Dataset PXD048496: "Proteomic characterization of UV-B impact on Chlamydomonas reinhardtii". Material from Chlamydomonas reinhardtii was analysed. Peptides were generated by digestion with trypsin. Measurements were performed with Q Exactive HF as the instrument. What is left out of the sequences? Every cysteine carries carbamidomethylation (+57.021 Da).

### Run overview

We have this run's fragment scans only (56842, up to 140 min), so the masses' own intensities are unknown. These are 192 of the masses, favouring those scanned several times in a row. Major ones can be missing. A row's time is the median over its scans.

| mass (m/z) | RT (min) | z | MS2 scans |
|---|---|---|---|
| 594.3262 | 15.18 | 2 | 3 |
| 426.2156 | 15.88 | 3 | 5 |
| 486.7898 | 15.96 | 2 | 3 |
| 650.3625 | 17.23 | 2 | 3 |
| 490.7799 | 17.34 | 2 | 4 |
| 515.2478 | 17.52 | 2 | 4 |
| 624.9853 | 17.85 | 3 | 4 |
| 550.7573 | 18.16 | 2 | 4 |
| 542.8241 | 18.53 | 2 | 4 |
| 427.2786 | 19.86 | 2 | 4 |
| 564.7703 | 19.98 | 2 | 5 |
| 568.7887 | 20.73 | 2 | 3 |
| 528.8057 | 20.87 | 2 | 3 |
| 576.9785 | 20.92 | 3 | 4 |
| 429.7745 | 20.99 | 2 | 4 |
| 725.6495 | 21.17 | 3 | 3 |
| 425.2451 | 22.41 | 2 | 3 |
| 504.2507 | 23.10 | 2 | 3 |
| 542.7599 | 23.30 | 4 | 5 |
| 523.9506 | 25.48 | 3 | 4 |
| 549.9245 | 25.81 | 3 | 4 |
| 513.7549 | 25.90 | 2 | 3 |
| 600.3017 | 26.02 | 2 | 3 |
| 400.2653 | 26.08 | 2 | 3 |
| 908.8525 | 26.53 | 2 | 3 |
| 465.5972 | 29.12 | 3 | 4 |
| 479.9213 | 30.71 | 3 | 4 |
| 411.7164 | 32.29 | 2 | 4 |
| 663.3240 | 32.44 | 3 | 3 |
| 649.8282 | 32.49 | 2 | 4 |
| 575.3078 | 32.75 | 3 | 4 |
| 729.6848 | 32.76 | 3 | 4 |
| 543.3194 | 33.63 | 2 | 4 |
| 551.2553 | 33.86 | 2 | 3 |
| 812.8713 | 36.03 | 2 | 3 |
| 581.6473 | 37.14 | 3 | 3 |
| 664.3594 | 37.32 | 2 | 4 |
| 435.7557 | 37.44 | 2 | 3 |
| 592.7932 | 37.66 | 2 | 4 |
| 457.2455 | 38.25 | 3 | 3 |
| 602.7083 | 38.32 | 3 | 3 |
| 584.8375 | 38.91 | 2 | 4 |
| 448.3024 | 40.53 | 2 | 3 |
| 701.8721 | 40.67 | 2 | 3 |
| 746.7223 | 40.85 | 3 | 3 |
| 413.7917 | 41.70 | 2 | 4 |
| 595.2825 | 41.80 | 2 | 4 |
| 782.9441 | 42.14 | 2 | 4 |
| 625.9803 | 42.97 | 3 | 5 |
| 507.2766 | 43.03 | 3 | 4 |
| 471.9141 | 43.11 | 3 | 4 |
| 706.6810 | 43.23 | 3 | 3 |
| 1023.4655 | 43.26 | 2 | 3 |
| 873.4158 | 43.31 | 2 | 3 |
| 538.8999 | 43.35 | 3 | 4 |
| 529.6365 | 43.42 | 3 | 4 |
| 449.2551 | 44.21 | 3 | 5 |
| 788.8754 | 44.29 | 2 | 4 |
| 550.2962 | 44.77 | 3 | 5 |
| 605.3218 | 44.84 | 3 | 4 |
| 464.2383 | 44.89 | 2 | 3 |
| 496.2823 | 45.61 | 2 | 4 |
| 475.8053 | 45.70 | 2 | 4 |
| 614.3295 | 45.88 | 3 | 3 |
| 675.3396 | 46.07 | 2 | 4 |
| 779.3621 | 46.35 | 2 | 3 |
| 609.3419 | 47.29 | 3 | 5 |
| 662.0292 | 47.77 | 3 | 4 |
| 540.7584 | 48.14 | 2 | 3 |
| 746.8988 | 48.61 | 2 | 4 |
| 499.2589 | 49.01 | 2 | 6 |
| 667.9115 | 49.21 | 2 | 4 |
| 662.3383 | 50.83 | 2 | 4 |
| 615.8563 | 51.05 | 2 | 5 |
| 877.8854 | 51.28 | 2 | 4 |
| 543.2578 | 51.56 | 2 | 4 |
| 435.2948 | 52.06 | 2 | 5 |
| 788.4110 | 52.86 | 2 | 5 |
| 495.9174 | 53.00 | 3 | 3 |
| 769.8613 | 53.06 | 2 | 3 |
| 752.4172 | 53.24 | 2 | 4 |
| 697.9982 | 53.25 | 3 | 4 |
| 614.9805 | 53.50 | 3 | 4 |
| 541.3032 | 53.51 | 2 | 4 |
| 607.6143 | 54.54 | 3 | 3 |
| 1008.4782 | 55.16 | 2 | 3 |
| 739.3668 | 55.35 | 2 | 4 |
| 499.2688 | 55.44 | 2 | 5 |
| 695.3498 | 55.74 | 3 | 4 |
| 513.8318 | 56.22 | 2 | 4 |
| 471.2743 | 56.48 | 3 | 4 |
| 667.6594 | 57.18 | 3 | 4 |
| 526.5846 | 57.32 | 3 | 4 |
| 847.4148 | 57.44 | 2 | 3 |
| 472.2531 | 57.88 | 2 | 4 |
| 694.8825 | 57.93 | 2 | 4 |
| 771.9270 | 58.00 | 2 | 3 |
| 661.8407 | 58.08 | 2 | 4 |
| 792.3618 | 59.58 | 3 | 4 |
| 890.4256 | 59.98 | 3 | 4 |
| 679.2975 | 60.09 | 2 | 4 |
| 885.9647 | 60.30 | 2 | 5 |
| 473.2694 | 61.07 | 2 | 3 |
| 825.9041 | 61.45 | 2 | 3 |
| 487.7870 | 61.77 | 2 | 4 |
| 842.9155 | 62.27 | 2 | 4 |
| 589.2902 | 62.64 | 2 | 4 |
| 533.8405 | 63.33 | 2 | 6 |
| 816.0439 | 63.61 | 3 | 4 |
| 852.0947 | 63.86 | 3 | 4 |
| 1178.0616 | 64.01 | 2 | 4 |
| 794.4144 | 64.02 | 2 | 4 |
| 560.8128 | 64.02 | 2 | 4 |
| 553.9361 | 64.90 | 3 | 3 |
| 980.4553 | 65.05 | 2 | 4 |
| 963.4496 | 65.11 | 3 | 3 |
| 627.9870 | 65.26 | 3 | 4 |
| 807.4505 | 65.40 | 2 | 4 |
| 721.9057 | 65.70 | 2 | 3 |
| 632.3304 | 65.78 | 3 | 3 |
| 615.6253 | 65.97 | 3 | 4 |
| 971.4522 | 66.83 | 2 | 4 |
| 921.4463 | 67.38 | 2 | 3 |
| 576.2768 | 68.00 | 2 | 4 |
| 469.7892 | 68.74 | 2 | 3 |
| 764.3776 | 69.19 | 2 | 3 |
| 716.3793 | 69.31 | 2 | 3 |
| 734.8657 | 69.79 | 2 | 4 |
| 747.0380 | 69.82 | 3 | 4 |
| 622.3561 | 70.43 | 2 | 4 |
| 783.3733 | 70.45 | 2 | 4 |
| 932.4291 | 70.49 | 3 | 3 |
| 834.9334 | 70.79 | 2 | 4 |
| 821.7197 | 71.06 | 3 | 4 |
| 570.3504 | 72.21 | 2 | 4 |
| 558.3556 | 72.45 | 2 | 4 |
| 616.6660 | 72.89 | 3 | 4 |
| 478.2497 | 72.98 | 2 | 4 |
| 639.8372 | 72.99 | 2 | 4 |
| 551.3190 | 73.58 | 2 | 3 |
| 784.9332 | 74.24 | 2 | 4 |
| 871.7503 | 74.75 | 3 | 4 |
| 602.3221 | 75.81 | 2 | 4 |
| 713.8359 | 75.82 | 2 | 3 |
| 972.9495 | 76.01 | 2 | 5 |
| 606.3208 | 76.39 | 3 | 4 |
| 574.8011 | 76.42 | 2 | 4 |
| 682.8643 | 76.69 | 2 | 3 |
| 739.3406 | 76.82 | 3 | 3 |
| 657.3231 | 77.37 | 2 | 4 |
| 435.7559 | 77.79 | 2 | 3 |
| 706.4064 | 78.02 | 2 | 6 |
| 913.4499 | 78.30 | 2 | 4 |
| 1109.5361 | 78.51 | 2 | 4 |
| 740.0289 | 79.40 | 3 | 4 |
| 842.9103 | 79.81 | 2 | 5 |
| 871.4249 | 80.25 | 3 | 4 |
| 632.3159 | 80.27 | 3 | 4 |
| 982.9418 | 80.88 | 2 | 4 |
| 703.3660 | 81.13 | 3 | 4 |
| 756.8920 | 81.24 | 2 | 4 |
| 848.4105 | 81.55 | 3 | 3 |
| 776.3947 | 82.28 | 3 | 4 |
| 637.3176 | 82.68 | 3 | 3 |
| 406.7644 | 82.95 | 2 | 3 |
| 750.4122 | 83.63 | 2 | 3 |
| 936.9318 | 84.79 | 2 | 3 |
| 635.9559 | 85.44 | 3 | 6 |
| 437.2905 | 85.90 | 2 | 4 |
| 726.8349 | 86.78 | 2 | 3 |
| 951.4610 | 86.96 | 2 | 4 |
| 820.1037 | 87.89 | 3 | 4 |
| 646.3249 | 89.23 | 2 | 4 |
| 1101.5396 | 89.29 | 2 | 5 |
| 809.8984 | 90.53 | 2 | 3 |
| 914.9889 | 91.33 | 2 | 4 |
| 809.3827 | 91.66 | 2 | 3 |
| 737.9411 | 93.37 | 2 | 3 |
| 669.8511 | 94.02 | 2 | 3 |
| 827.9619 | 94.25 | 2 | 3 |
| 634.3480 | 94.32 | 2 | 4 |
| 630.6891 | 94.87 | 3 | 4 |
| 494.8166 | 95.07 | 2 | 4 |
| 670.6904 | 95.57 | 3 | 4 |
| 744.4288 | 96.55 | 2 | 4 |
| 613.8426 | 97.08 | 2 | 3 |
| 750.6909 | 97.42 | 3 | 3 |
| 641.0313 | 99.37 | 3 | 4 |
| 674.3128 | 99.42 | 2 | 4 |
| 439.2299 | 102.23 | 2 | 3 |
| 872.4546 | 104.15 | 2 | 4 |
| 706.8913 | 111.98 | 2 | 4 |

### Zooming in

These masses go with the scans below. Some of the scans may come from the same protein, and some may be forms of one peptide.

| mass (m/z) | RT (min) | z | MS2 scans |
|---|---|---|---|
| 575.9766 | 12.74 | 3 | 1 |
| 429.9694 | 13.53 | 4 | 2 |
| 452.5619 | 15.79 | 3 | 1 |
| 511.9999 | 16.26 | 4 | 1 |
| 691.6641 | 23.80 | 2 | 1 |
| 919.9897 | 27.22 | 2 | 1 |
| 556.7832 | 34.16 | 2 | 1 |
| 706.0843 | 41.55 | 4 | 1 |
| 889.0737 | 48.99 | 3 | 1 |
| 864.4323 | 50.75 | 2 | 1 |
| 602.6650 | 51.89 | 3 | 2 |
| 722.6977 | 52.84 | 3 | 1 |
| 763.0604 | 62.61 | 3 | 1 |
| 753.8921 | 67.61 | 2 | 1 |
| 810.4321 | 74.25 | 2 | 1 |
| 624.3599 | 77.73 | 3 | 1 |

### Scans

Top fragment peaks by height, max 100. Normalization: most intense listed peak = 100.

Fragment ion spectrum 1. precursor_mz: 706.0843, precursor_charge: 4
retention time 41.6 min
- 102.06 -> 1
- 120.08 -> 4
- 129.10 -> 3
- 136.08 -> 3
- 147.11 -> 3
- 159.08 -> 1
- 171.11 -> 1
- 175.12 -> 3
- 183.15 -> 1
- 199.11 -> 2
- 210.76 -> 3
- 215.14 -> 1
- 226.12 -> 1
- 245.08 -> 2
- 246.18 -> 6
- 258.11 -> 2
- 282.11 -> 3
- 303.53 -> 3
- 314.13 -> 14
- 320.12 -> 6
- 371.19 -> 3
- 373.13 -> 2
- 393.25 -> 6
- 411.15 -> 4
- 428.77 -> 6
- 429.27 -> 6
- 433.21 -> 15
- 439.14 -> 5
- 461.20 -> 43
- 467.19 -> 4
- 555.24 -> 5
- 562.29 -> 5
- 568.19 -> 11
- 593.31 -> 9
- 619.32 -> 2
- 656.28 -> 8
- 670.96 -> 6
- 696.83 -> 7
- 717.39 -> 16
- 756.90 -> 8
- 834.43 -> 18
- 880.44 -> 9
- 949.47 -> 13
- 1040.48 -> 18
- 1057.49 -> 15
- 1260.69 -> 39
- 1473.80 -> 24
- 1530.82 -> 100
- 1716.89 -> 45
ID: SKESNEDEGEGEGGGVSTTDALDLLRR
Probability correct: 0.90
Protein: protein-serine/threonine phosphatase (CHLRE_09g410600v5, A8J4N7)
Identified fragments: 175.12 (y_1), 393.25 (y_6 2+), 428.77 (y_7 2+), 1260.69 (y_11), 1473.80 (y_14), 1530.82 (y_15), 1716.89 (y_17), 756.90 (y_15-H2O 2+), 199.11 (b_2-NH3), 245.08 (ED internal), 373.13 (EGEG internal), 102.06 (imm E), 429.27 (y_7 2+ iso1)

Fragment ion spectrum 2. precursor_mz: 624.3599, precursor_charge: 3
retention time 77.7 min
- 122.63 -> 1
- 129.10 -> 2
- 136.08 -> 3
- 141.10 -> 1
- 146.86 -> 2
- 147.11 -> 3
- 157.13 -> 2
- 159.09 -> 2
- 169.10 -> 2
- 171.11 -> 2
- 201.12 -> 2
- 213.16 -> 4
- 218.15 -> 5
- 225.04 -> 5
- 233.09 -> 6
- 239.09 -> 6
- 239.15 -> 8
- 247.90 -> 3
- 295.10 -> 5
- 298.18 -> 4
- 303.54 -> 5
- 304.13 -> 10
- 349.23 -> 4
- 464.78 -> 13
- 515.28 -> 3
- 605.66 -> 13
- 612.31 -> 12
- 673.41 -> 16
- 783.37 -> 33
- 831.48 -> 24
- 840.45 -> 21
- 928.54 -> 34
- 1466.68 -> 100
ID: VLVGLGEGFAPSAATAVLAK
Probability correct: 0.90
Protein: Major facilitator superfamily (MFS) profile domain-containing protein (CHLRE_16g663600v5, A0A2K3CTP7)
Identified fragments: 147.11 (y_1), 218.15 (y_2), 928.54 (y_10), 464.78 (y_10 2+), 213.16 (b_2), 129.10 (y_1-H2O), 201.12 (y_2-NH3)

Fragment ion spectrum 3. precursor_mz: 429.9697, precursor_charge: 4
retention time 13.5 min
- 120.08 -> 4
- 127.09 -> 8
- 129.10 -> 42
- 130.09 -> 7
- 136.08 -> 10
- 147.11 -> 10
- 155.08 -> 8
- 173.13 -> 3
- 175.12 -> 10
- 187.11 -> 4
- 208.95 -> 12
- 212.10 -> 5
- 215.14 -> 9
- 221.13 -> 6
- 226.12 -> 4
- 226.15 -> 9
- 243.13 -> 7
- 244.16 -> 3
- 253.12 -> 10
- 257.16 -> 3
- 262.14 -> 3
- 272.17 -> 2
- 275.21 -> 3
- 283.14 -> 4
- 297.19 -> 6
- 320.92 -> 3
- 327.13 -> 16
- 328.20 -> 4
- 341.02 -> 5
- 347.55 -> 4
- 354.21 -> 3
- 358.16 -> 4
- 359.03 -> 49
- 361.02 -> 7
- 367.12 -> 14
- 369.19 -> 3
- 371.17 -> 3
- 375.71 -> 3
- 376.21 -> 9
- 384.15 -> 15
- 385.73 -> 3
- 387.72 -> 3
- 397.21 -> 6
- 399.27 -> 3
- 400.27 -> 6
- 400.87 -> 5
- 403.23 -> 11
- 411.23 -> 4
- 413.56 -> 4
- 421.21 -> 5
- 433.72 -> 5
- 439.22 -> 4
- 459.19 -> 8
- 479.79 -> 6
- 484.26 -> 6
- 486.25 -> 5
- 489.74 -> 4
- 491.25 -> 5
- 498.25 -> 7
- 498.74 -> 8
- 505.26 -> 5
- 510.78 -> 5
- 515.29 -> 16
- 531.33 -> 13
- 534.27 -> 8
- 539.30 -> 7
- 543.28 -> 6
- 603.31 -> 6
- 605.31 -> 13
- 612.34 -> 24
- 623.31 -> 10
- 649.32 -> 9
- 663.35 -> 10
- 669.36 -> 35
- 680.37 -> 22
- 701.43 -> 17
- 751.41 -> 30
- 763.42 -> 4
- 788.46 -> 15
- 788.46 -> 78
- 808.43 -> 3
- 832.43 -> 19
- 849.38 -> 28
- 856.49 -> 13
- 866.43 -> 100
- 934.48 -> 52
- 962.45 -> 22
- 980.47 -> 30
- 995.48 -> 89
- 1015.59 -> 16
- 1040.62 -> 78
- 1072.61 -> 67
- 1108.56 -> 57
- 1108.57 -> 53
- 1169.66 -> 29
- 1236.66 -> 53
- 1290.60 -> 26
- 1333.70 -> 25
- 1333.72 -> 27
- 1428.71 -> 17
ID: GPNDPKLEDAYRVDK
Probability correct: 0.99
Protein: Calcium-dependent protein kinase (CrCDPK1, A8IHF4)
Identified fragments: 147.11 (y_1), 262.14 (y_2), 680.37 (y_5), 751.41 (y_6), 376.21 (y_6 2+), 866.43 (y_7), 433.72 (y_7 2+), 995.48 (y_8), 498.25 (y_8 2+), 1108.57 (y_9), 1236.66 (y_10), 1333.72 (y_11), 155.08 (b_2), 384.15 (b_4), 129.10 (y_1-H2O), 130.09 (y_1-NH3), 663.35 (y_5-NH3), 367.12 (b_4-NH3), 127.09 (a_2), 327.13 (PND internal), 486.25 (KLED internal), 534.27 (YRVD internal), 136.08 (imm Y)

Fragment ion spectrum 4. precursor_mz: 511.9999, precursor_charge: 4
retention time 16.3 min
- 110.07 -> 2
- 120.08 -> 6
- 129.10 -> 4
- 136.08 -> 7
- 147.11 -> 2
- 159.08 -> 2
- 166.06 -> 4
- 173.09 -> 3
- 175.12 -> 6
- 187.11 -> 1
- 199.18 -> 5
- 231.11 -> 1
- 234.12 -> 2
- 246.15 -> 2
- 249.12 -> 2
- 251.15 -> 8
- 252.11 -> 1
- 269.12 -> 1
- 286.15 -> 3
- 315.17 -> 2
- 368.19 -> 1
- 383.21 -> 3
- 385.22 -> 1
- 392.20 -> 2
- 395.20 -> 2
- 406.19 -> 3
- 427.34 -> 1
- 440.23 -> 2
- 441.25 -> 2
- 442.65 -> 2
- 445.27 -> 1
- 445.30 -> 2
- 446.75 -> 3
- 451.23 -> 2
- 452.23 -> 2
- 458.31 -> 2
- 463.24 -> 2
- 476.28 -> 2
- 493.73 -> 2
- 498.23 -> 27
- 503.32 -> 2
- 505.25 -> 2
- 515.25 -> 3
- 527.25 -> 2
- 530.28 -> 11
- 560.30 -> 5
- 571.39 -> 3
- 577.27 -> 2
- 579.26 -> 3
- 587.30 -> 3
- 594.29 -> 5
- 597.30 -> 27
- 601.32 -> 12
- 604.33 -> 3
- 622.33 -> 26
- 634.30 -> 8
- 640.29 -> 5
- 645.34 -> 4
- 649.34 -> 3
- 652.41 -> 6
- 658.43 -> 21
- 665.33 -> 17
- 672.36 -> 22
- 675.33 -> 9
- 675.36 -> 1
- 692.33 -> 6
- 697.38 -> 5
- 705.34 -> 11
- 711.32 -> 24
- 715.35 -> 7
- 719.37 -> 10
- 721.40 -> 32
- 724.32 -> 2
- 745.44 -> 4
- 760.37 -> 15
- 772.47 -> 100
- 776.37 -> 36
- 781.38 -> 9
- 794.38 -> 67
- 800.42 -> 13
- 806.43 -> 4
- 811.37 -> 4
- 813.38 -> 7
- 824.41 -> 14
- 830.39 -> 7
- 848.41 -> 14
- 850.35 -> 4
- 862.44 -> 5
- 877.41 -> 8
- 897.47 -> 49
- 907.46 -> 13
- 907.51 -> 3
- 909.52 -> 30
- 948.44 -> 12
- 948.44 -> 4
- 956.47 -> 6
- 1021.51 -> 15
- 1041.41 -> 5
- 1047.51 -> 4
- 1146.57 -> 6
ID: ERPDVYSTAEPQAAFHAR
Probability correct: 0.99
Protein: Uncharacterized protein (CHLRE_06g275650v5, A8HVA6)
Identified fragments: 175.12 (y_1), 246.15 (y_2), 383.21 (y_3), 530.28 (y_4), 601.32 (y_5), 672.36 (y_6), 800.42 (y_7), 897.47 (y_8), 286.15 (b_2), 498.23 (b_4), 597.30 (b_5), 760.37 (b_6), 948.44 (b_8), 392.20 (y_7-NH3 2+), 505.25 (y_9-NH3 2+), 269.12 (b_2-NH3), 368.19 (PQAA internal), 110.07 (imm H), 120.08 (imm F), 136.08 (imm Y)
Probable second peptide in the scan: IIEASGFQR (2+), giving 594.29 (y_5), 665.33 (y_6), 794.38 (y_7), 907.46 (y_8)

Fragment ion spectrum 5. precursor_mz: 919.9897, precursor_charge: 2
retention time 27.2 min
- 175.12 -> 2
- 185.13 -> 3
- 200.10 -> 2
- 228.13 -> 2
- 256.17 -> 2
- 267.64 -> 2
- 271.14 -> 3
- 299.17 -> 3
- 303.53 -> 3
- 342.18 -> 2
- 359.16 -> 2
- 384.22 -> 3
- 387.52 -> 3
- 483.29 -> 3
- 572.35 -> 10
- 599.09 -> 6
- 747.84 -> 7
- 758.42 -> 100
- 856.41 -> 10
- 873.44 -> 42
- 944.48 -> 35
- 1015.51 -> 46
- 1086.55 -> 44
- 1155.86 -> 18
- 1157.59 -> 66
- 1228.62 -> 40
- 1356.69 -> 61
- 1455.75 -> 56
ID: LAAQVQAAAAAN(deam)GEANVLR
Probability correct: 0.99
Protein: Uncharacterized protein (CHLRE_17g707900v5, A8IR98)
Identified fragments: 175.12 (y_1), 572.35 (y_5), 758.42 (y_7), 873.44 (y_8), 944.48 (y_9), 1015.51 (y_10), 1086.55 (y_11), 1157.59 (y_12), 1228.62 (y_13), 1356.69 (y_14), 1455.75 (y_15), 185.13 (b_2), 256.17 (b_3), 384.22 (b_4), 483.29 (b_5), 856.41 (y_8-NH3), 200.10 (AQ internal), 228.13 (QV internal), 271.14 (AAQ internal), 342.18 (QAAA internal)

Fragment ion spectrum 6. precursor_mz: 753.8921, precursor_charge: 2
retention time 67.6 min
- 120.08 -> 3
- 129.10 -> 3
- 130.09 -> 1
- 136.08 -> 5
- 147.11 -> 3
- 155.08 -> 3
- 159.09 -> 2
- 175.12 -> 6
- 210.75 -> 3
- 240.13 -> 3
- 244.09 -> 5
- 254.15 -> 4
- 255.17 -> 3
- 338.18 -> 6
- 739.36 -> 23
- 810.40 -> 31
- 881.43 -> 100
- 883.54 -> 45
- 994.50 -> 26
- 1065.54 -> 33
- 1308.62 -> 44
ID: VVDGAALAAFSGSWR
Probability correct: 0.99
Protein: Dihydrolipoamide acetyltransferase component of pyruvate dehydrogenase complex (CHLRE_04g228350v5, A0A2K3DUS0)
Identified fragments: 175.12 (y_1), 739.36 (y_6), 810.40 (y_7), 881.43 (y_8), 994.50 (y_9), 1065.54 (y_10), 1308.62 (y_13), 244.09 (DGA internal), 120.08 (imm F), 159.09 (imm W)

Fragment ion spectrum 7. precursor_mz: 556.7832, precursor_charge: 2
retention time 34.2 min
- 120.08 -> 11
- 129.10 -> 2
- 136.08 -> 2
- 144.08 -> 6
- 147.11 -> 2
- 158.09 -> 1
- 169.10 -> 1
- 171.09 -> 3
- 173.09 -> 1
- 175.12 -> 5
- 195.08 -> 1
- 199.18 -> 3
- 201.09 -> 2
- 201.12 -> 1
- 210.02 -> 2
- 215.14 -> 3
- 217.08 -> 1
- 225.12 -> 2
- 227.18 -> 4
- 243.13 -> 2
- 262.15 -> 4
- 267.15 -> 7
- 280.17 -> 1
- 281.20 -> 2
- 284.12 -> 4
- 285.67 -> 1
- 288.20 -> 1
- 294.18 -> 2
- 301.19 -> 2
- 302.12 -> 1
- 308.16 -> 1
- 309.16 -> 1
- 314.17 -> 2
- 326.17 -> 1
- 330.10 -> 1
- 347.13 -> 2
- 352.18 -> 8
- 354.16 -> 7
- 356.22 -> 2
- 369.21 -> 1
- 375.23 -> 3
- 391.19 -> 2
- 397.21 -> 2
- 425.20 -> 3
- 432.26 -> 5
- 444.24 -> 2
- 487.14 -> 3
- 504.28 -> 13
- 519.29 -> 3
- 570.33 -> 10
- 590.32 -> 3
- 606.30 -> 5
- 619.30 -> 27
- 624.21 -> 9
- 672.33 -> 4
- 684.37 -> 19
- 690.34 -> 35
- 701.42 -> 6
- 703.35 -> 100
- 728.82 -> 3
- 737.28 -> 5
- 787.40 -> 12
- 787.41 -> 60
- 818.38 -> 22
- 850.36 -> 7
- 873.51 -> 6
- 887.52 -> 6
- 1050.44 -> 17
ID: (pyro)-QTLPADLESR
Probability correct: 0.99
Protein: Uncharacterized protein (CHLRE_06g275650v5, A8HVA6)
Identified fragments: 175.12 (y_1), 262.15 (y_2), 391.19 (y_3), 504.28 (y_4), 619.30 (y_5), 690.34 (y_6), 787.40 (y_7), 326.17 (b_3), 158.09 (y_1-NH3), 672.33 (y_6-H2O), 195.08 (b_2-H2O), 308.16 (b_3-H2O), 284.12 (PAD internal), 397.21 (LPAD internal)

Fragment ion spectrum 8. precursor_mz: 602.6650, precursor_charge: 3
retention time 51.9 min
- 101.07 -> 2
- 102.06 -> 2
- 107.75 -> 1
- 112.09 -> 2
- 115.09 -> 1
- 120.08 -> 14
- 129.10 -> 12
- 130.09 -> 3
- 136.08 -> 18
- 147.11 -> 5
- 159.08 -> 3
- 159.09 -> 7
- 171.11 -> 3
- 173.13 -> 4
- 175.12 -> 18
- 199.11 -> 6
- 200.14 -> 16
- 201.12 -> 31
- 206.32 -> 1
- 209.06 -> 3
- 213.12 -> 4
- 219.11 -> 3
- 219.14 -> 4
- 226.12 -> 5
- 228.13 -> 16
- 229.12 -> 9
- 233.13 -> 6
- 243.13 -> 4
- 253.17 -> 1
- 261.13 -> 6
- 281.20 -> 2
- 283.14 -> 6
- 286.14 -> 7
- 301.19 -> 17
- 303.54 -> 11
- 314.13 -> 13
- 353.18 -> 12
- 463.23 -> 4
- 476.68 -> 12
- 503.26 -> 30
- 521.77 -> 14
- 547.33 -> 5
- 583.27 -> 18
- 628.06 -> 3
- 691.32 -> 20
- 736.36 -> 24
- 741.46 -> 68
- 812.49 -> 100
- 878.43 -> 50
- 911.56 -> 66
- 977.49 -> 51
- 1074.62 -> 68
ID: DLVGSPYYVAPEVLRK
Probability correct: 0.90
Protein: Calcium-dependent protein kinase (CrCDPK1, A8IHF4)
Identified fragments: 147.11 (y_1), 741.46 (y_6), 812.49 (y_7), 911.56 (y_8), 1074.62 (y_9), 229.12 (b_2), 129.10 (y_1-H2O), 130.09 (y_1-NH3), 200.14 (y_3-NH3 2+), 201.12 (a_2), 171.11 (VA internal), 102.06 (imm E), 112.09 (imm R-NH3), 136.08 (imm Y)

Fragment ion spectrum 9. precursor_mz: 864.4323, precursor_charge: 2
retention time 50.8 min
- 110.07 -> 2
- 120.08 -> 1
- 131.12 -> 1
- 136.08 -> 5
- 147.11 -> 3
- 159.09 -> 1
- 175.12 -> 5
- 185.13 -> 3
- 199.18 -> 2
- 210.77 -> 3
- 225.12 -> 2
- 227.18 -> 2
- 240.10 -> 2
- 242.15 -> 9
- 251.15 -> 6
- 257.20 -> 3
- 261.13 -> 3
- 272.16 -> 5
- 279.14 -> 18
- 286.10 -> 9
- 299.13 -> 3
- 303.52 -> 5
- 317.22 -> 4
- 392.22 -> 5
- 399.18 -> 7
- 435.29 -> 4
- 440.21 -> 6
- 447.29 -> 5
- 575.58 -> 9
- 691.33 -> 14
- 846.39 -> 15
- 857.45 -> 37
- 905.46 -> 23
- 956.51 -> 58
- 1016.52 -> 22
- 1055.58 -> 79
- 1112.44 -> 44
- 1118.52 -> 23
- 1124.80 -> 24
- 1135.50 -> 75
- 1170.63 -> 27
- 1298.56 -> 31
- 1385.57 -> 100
ID: unidentified

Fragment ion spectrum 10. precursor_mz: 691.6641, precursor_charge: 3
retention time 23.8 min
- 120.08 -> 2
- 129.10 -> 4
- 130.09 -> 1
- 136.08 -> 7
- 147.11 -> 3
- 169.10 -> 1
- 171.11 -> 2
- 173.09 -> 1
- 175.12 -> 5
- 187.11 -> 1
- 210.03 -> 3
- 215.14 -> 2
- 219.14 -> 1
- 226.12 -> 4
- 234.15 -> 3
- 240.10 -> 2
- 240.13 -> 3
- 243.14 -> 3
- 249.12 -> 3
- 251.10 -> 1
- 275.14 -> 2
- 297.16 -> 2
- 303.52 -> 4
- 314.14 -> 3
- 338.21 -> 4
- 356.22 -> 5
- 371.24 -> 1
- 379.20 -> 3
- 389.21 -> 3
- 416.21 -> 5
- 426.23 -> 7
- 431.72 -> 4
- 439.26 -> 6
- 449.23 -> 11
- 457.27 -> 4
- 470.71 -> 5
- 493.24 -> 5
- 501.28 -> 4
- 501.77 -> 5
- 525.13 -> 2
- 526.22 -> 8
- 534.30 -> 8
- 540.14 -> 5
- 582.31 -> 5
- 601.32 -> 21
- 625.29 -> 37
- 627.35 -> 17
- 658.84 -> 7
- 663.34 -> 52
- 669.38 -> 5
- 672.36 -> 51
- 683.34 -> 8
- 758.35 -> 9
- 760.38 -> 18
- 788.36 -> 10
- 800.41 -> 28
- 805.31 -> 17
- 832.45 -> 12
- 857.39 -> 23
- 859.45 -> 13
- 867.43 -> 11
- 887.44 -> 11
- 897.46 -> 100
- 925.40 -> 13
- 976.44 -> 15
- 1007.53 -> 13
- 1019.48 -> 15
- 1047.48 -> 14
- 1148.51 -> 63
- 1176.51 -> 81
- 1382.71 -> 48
ID: (fo)-ERPDVYSTAEPQAAFHAR
Probability correct: 0.45
Not ruled out: anything else 0.55
Protein: Uncharacterized protein (CHLRE_06g275650v5, A8HVA6), if the peptide is right
Identified fragments: 175.12 (y_1), 601.32 (y_5), 672.36 (y_6), 800.41 (y_7), 897.46 (y_8), 449.23 (y_8 2+), 314.14 (b_2), 526.22 (b_4), 625.29 (b_5), 788.36 (b_6), 976.44 (b_8), 1047.48 (b_9), 1176.51 (b_10), 857.39 (b_7-H2O), 1019.48 (a_9), 1148.51 (a_10), 173.09 (TA internal), 226.12 (PQ internal), 251.10 (YS internal), 297.16 (PQA internal), 120.08 (imm F), 136.08 (imm Y)

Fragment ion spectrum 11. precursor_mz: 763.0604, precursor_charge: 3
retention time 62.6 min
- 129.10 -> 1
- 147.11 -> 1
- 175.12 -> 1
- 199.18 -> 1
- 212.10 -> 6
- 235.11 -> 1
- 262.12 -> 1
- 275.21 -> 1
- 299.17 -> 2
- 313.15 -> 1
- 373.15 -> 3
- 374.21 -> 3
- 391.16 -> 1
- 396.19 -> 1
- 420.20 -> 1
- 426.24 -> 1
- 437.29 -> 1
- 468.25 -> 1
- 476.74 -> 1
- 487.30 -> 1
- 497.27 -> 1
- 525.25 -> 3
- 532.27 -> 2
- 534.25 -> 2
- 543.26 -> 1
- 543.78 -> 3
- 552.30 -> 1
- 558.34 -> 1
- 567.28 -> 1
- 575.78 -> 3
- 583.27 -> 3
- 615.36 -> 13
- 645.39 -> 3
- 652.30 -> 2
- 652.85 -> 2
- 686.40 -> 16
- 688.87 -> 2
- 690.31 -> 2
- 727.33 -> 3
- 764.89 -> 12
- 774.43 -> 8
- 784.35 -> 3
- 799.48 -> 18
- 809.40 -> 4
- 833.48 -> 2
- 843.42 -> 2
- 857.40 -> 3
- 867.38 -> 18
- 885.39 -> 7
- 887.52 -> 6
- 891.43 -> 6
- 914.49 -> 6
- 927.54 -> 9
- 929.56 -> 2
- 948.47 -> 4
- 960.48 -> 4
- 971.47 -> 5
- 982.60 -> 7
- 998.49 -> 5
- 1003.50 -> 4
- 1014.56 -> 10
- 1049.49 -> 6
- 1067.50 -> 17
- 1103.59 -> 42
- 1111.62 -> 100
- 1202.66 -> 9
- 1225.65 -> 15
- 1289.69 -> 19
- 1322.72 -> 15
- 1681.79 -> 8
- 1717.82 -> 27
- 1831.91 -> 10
ID: (pyro)-QIDKDGSGTISVSELEQELKK
Probability correct: 0.99
Protein: Calcium-dependent protein kinase (CrCDPK1, A8IHF4)
Identified fragments: 147.11 (y_1), 275.21 (y_2), 645.39 (y_5), 774.43 (y_6), 887.52 (y_7), 1103.59 (y_9), 552.30 (y_9 2+), 1202.66 (y_10), 1289.69 (y_11), 468.25 (b_4), 583.27 (b_5), 727.33 (b_7), 784.35 (b_8), 885.39 (b_9), 998.49 (b_10), 543.26 (b_11 2+), 129.10 (y_1-H2O), 543.78 (y_9-NH3 2+), 867.38 (b_9-H2O), 1067.50 (b_11-H2O), 534.25 (b_11-H2O 2+), 857.40 (a_9)

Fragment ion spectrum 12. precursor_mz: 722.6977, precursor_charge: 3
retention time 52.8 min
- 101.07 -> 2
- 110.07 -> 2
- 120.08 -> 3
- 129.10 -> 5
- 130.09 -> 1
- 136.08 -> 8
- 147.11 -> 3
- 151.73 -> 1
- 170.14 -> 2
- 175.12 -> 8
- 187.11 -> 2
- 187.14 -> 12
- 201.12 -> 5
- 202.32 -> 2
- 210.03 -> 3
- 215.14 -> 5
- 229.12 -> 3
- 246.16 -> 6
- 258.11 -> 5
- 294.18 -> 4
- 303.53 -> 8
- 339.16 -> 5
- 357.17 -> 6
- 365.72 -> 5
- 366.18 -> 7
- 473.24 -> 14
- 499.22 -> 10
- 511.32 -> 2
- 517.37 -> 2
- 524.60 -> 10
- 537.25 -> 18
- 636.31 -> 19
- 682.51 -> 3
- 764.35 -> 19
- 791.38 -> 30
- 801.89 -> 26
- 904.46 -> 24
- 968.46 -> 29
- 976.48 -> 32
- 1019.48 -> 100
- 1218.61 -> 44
ID: TIQLEYAEAKDCLQQSLR
Probability correct: 0.90
Protein: Uncharacterized protein (CHLRE_06g275650v5, A8HVA6)
Identified fragments: 175.12 (y_1), 904.46 (y_7), 1218.61 (y_10), 791.38 (y_13 2+), 976.48 (y_16 2+), 215.14 (b_2), 1019.48 (b_9), 187.14 (a_2), 201.12 (SL internal), 101.07 (imm Q), 136.08 (imm Y)

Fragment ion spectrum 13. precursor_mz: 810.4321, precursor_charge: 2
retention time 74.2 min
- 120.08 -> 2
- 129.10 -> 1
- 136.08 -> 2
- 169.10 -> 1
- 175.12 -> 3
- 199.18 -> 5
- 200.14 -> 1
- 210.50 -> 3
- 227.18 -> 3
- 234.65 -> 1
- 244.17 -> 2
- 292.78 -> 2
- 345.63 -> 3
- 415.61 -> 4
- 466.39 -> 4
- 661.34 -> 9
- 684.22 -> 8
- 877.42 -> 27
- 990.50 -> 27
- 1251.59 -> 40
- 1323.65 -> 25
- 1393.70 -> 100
ID: IIAAGGFLSEIGGVCR
Probability correct: 0.90
Protein: protein-serine/threonine phosphatase (CHLRE_09g410600v5, A8J4N7)
Identified fragments: 175.12 (y_1), 661.34 (y_6), 877.42 (y_8), 990.50 (y_9), 1393.70 (y_14), 227.18 (b_2), 199.18 (a_2), 120.08 (imm F)

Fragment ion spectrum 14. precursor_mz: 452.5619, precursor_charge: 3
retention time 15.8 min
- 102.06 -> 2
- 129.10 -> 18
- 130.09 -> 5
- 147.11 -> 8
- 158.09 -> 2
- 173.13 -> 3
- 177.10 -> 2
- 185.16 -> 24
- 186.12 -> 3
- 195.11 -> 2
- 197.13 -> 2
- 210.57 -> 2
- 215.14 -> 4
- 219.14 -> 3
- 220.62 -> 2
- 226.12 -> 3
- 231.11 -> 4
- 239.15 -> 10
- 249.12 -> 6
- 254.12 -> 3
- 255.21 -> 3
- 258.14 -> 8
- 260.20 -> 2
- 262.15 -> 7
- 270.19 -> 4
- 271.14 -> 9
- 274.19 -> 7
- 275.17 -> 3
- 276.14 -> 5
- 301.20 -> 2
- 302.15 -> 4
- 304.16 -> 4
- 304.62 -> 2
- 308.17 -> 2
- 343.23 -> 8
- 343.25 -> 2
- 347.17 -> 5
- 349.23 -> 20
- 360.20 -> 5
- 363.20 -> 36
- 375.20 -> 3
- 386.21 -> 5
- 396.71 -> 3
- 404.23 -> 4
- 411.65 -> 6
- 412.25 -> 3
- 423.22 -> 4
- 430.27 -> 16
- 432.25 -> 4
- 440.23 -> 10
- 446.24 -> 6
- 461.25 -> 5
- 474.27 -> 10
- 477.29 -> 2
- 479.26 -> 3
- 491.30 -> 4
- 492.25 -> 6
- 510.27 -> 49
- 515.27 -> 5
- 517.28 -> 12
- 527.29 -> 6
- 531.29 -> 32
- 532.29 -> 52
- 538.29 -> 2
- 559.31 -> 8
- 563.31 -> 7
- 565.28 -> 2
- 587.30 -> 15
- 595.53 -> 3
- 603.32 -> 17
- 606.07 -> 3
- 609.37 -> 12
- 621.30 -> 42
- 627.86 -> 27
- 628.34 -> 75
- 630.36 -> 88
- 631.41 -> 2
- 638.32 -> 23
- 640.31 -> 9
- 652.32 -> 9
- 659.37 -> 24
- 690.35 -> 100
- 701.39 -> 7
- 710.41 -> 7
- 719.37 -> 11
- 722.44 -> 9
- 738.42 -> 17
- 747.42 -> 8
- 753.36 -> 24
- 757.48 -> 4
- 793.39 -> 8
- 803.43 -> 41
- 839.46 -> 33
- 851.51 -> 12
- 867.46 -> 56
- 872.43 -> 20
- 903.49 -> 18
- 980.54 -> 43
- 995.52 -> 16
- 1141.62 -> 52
ID: GKGFAAADQFTSR
Probability correct: 0.99
Protein: Uncharacterized protein (CHLRE_06g303700v5, A0A2K3DR63)
Identified fragments: 262.15 (y_2), 363.20 (y_3), 510.27 (y_4), 638.32 (y_5), 753.36 (y_6), 186.12 (b_2), 461.25 (b_5), 532.29 (b_6), 603.32 (b_7), 158.09 (y_1-NH3), 492.25 (y_4-H2O), 621.30 (y_5-NH3), 226.12 (b_3-NH3), 515.27 (b_6-NH3), 276.14 (GFA internal), 347.17 (GFAA internal), 404.23 (KGFA internal)

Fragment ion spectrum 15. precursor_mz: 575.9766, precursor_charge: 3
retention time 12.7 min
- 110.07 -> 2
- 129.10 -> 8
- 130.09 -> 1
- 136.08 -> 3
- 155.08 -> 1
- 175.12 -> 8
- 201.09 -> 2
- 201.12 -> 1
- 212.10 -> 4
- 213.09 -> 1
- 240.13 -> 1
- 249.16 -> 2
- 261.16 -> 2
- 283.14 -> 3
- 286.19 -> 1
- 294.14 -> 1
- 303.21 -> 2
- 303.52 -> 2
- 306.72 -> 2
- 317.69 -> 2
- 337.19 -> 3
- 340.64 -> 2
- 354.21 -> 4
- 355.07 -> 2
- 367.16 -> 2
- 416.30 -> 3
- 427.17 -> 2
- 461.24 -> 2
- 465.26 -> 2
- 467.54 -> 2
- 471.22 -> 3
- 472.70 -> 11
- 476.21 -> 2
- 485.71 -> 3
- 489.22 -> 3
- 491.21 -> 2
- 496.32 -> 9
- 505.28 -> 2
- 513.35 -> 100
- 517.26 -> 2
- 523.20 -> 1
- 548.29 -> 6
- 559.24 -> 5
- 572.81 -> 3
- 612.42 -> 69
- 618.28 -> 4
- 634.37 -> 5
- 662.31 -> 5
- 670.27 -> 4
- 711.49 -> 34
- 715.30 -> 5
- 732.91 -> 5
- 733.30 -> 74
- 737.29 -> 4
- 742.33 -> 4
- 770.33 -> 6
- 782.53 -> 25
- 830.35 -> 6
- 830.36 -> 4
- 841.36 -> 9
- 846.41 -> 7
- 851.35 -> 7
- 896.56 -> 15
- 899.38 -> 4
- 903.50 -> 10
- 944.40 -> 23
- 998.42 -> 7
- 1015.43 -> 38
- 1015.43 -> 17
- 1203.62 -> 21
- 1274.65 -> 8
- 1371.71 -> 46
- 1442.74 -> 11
ID: SSGKEEDPNAVVPLKR
Probability correct: 0.99
Protein: Uncharacterized protein (CHLRE_06g303700v5, A0A2K3DR63)
Identified fragments: 175.12 (y_1), 303.21 (y_2), 416.30 (y_3), 513.35 (y_4), 612.42 (y_5), 306.72 (y_5 2+), 711.49 (y_6), 782.53 (y_7), 896.56 (y_8), 618.28 (b_6), 733.30 (b_7), 367.16 (b_7 2+), 830.35 (b_8), 944.40 (b_9), 472.70 (b_9 2+), 1015.43 (b_10), 286.19 (y_2-NH3), 496.32 (y_4-NH3), 471.22 (b_5-H2O), 715.30 (b_7-H2O), 998.42 (b_10-NH3), 212.10 (PN internal), 213.09 (DP internal), 283.14 (PNA internal)

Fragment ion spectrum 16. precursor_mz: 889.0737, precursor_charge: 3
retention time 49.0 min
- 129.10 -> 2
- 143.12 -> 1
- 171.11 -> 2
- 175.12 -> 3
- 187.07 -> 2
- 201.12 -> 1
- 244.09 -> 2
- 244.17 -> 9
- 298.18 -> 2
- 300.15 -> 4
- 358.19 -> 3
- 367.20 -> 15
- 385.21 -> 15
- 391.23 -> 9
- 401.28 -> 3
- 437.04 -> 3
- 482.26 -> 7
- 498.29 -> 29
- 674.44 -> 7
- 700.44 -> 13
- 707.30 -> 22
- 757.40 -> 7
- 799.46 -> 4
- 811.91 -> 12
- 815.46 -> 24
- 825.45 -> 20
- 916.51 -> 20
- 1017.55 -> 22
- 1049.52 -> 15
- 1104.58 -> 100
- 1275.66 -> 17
ID: SKESNEDEGEGEGGGVSTTDALDLLR
Probability correct: 0.90
Protein: protein-serine/threonine phosphatase (CHLRE_09g410600v5, A8J4N7)
Identified fragments: 175.12 (y_1), 401.28 (y_3), 700.44 (y_6), 815.46 (y_7), 916.51 (y_8), 1017.55 (y_9), 1104.58 (y_10), 187.07 (EG internal), 244.09 (NE internal), 300.15 (DAL internal)

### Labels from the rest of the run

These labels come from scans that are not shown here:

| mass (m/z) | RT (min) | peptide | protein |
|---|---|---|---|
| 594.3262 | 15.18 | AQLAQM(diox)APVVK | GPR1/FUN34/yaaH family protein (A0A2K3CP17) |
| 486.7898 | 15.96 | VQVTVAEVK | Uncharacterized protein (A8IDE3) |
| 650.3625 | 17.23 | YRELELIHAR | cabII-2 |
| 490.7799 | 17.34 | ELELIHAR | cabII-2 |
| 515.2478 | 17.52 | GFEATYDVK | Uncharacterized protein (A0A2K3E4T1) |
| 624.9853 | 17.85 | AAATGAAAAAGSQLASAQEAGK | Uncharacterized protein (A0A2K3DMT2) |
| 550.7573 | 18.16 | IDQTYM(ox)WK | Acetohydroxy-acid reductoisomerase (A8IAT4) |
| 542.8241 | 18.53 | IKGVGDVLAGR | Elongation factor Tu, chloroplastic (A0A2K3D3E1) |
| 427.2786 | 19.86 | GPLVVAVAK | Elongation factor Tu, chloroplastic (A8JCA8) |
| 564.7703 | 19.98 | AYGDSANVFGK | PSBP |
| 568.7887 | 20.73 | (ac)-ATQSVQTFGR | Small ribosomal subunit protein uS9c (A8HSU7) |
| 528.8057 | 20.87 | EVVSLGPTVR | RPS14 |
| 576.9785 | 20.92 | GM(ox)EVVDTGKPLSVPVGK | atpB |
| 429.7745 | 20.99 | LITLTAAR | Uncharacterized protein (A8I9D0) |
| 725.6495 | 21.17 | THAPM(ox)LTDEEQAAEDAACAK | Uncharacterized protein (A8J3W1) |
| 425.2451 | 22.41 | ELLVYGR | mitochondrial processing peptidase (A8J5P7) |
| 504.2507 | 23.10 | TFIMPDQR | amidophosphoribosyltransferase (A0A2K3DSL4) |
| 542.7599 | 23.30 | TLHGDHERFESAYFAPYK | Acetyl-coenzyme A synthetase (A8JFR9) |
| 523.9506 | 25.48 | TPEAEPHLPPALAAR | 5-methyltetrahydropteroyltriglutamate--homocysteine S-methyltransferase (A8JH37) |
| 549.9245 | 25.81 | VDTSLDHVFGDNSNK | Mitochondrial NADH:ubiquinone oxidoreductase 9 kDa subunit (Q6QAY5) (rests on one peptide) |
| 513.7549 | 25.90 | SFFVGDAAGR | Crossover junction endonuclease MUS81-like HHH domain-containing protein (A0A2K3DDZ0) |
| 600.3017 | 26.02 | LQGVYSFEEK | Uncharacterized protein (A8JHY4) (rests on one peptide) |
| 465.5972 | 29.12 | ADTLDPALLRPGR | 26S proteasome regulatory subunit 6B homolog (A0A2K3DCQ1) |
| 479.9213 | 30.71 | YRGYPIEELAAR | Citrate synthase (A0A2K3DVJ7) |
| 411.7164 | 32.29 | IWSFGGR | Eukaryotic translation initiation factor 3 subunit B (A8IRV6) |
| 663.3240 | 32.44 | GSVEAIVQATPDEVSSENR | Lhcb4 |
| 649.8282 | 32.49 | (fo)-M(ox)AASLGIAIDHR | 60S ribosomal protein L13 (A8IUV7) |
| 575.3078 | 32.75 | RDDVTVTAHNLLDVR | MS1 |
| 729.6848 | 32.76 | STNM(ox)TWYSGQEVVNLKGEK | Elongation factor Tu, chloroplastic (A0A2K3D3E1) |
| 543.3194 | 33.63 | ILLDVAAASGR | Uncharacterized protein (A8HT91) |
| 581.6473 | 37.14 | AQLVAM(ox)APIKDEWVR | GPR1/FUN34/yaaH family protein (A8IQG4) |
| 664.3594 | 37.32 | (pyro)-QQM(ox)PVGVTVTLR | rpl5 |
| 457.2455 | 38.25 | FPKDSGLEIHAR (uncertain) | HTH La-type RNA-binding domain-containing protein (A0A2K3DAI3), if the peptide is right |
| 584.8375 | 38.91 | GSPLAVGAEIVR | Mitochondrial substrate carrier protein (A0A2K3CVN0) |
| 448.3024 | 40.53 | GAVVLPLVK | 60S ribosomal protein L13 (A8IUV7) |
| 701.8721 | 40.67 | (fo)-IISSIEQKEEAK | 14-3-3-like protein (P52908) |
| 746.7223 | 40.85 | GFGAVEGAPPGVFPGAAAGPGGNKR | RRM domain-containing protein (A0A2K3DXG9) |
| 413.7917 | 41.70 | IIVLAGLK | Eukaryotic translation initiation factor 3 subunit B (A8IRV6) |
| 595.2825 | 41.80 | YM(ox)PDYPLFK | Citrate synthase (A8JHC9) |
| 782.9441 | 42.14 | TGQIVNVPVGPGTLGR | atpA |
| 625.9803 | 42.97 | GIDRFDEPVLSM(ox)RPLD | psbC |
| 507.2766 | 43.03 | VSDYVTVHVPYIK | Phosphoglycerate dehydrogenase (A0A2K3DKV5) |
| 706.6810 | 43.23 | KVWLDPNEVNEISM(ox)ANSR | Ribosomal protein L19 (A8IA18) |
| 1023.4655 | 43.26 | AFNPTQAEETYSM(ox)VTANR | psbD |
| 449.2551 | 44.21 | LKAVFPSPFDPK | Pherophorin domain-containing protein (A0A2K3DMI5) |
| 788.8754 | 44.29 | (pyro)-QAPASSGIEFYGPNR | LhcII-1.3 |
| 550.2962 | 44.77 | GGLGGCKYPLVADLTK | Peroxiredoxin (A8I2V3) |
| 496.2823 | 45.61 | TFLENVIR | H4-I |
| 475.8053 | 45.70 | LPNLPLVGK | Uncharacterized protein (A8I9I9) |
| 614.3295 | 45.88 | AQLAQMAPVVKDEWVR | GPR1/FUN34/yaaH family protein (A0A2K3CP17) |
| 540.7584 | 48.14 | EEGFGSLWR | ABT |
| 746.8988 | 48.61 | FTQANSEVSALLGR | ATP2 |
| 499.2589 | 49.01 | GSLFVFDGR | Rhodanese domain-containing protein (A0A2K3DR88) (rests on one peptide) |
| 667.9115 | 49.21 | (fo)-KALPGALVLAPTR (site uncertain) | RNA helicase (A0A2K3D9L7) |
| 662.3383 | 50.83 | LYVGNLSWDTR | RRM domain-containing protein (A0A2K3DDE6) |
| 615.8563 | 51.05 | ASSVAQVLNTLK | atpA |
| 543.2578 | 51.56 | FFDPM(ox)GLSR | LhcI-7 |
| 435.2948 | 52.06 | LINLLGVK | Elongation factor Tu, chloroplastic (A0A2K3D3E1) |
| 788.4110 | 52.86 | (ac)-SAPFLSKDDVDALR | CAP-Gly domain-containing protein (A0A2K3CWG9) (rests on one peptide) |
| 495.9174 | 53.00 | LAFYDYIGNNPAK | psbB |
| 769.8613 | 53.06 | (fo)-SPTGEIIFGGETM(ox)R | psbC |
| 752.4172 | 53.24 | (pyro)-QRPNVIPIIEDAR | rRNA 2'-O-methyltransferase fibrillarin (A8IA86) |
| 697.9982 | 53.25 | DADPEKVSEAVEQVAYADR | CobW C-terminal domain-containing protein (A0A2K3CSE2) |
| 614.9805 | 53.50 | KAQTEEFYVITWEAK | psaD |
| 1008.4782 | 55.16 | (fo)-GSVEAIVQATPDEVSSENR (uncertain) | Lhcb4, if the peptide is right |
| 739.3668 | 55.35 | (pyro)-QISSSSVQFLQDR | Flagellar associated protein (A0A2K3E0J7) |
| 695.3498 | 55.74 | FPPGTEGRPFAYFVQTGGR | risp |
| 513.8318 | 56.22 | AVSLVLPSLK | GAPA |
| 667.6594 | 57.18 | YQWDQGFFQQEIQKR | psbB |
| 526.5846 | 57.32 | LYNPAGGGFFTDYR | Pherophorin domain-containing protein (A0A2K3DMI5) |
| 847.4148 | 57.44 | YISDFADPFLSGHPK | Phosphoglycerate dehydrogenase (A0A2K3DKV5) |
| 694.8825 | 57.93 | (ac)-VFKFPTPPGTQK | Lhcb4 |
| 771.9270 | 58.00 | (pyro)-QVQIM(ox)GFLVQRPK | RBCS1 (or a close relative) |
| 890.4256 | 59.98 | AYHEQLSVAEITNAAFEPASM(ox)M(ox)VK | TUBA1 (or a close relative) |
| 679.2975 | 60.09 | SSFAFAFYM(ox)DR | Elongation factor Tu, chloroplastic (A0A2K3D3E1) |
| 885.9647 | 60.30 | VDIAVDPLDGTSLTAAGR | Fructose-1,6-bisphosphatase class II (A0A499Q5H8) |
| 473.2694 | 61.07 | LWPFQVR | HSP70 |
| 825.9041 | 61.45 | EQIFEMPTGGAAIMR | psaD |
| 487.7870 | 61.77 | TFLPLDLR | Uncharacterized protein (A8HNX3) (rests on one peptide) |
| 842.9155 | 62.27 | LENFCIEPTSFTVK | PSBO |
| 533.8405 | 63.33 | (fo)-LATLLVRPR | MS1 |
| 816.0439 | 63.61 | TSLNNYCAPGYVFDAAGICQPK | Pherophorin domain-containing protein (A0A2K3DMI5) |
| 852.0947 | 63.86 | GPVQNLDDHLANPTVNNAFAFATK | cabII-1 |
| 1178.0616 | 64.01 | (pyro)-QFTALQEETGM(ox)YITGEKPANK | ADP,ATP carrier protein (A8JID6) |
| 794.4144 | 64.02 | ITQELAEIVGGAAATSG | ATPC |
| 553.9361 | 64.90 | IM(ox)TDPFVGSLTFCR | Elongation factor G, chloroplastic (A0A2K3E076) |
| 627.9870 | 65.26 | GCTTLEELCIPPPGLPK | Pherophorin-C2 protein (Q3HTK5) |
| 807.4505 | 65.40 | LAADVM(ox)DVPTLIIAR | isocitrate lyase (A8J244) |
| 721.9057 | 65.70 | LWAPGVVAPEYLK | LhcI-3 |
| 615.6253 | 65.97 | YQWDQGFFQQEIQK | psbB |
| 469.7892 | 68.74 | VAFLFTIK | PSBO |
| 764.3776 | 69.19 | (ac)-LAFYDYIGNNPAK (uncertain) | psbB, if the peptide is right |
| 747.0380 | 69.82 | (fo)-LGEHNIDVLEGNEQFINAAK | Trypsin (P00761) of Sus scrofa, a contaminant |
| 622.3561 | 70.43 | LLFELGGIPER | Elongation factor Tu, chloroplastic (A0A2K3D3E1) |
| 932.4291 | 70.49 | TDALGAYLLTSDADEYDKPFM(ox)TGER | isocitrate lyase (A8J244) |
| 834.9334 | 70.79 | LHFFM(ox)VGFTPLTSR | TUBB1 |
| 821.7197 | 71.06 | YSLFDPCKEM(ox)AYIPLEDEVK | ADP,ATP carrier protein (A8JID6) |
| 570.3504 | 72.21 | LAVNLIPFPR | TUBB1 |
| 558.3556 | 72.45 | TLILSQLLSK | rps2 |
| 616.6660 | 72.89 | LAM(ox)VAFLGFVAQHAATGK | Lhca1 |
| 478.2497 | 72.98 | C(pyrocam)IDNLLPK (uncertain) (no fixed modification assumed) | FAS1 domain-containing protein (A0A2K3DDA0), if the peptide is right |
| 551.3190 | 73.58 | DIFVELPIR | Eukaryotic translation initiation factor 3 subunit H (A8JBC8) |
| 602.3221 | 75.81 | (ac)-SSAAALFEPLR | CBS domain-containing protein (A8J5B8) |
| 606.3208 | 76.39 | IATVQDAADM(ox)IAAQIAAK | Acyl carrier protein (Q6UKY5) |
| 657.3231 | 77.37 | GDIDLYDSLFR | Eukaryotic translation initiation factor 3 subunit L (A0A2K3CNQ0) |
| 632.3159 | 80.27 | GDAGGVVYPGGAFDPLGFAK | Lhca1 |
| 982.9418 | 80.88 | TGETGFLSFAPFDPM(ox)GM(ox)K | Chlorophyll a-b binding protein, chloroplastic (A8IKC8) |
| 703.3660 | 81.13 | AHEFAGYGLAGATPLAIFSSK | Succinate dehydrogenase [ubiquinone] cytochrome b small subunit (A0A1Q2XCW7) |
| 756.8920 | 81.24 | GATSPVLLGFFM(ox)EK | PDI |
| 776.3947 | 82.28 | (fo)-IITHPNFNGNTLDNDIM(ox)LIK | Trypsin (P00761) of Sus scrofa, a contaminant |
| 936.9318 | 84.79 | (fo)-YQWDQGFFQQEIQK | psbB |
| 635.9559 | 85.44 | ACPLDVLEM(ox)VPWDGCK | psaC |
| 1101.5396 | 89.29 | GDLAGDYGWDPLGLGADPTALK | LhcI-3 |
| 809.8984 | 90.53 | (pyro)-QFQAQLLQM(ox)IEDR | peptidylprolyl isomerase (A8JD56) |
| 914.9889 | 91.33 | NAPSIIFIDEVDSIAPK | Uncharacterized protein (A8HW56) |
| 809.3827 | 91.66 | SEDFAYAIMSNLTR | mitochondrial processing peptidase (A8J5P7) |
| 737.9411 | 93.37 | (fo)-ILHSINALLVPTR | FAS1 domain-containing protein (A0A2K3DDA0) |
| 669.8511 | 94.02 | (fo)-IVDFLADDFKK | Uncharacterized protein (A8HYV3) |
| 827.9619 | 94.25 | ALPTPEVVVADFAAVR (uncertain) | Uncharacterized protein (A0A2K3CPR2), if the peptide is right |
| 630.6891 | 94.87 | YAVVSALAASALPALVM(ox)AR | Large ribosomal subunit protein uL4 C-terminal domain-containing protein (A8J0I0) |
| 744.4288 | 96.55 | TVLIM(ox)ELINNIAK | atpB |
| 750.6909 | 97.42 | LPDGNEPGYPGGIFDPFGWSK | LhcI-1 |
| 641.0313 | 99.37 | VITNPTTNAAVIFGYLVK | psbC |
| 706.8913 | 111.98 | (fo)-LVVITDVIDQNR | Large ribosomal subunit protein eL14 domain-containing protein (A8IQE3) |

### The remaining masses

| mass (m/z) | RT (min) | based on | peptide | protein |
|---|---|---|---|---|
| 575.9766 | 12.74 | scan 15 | SSGKEEDPNAVVPLKR | Uncharacterized protein (A0A2K3DR63) |
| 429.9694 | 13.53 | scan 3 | GPNDPKLEDAYRVDK | CrCDPK1 |
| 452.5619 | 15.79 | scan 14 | GKGFAAADQFTSR | Uncharacterized protein (A0A2K3DR63) |
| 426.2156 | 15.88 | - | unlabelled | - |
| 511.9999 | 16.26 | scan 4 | ERPDVYSTAEPQAAFHAR | Uncharacterized protein (A8HVA6) |
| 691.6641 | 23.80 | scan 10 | (fo)-ERPDVYSTAEPQAAFHAR (only a guess) | Uncharacterized protein (A8HVA6), if the peptide is right |
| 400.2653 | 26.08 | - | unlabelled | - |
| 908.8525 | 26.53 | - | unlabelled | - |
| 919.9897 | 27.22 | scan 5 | LAAQVQAAAAAN(deam)GEANVLR | Uncharacterized protein (A8IR98) |
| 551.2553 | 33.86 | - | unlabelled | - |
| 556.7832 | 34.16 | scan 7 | (pyro)-QTLPADLESR | Uncharacterized protein (A8HVA6) |
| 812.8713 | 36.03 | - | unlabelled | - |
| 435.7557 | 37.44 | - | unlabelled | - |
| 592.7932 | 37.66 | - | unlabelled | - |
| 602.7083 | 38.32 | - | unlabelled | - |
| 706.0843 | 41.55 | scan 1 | SKESNEDEGEGEGGGVSTTDALDLLRR | protein-serine/threonine phosphatase (A8J4N7) |
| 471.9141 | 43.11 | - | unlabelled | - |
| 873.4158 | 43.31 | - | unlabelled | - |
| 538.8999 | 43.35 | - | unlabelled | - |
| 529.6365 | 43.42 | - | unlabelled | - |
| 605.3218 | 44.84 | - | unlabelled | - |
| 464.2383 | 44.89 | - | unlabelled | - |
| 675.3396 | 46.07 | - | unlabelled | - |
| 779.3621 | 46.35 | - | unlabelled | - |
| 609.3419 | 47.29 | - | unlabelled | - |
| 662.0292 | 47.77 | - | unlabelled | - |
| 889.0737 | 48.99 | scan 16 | SKESNEDEGEGEGGGVSTTDALDLLR | protein-serine/threonine phosphatase (A8J4N7) |
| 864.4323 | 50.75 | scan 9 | unlabelled | - |
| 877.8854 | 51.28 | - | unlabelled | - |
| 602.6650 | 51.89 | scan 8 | DLVGSPYYVAPEVLRK | CrCDPK1 |
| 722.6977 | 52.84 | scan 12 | TIQLEYAEAKDCLQQSLR | Uncharacterized protein (A8HVA6) |
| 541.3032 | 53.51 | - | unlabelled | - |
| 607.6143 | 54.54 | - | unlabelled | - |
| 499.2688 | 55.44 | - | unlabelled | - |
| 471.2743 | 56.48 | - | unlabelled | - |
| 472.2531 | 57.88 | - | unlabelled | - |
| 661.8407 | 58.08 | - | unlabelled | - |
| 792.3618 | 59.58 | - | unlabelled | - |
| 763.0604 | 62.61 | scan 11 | (pyro)-QIDKDGSGTISVSELEQELKK | CrCDPK1 |
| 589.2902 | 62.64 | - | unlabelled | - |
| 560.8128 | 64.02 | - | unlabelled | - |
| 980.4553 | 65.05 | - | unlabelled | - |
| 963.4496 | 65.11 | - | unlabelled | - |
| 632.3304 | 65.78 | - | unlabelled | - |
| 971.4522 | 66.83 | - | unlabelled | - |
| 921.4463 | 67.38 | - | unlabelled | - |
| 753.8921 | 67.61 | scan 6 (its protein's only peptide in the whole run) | VVDGAALAAFSGSWR | Dihydrolipoamide acetyltransferase component of pyruvate dehydrogenase complex (A0A2K3DUS0) (rests on one peptide) |
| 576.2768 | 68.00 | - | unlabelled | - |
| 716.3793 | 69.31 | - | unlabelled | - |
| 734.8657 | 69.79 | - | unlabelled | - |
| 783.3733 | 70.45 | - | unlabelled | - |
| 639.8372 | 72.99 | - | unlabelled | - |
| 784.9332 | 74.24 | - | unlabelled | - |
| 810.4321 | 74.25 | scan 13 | IIAAGGFLSEIGGVCR | protein-serine/threonine phosphatase (A8J4N7) |
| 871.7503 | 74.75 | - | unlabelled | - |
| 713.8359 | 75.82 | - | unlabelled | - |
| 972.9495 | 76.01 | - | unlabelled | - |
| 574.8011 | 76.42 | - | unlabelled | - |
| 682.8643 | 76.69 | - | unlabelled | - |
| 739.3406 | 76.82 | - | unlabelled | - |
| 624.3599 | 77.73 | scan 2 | VLVGLGEGFAPSAATAVLAK | Major facilitator superfamily (MFS) profile domain-containing protein (A0A2K3CTP7) |
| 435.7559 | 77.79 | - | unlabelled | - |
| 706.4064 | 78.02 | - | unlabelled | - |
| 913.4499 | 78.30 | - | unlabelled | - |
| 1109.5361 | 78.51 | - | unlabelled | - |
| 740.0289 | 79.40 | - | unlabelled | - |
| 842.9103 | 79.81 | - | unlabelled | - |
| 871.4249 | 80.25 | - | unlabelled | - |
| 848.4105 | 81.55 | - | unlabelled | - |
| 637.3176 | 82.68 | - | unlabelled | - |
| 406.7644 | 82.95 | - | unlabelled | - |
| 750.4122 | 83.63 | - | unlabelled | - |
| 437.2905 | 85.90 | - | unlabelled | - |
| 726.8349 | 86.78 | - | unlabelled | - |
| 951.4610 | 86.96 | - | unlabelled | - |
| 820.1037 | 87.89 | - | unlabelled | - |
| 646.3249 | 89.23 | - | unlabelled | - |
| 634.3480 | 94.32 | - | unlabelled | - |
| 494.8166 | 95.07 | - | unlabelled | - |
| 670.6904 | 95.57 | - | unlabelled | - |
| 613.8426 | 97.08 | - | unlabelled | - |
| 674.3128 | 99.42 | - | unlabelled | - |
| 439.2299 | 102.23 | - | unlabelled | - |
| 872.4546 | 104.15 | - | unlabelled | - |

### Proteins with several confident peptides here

- Scans 1, 13 and 16: 3 peptides of protein-serine/threonine phosphatase (CHLRE_09g410600v5, A8J4N7). These scans cover residues 118-144 and 229-244 of its 361 residues.
- Scans 3, 8 and 11: 3 peptides of Calcium-dependent protein kinase (CrCDPK1, A8IHF4). These scans cover residues 17-31, 187-202 and 411-431 of its 484 residues.
- Scans 4, 7 and 12: 3 peptides of Uncharacterized protein (CHLRE_06g275650v5, A8HVA6). These scans cover residues 75-84, 254-271 and 418-435 of its 488 residues. Scan 10 may belong here too.
- Scans 14 and 15: 2 peptides of Uncharacterized protein (CHLRE_06g303700v5, A0A2K3DR63). These scans cover residues 84-99 and 108-120 of its 121 residues.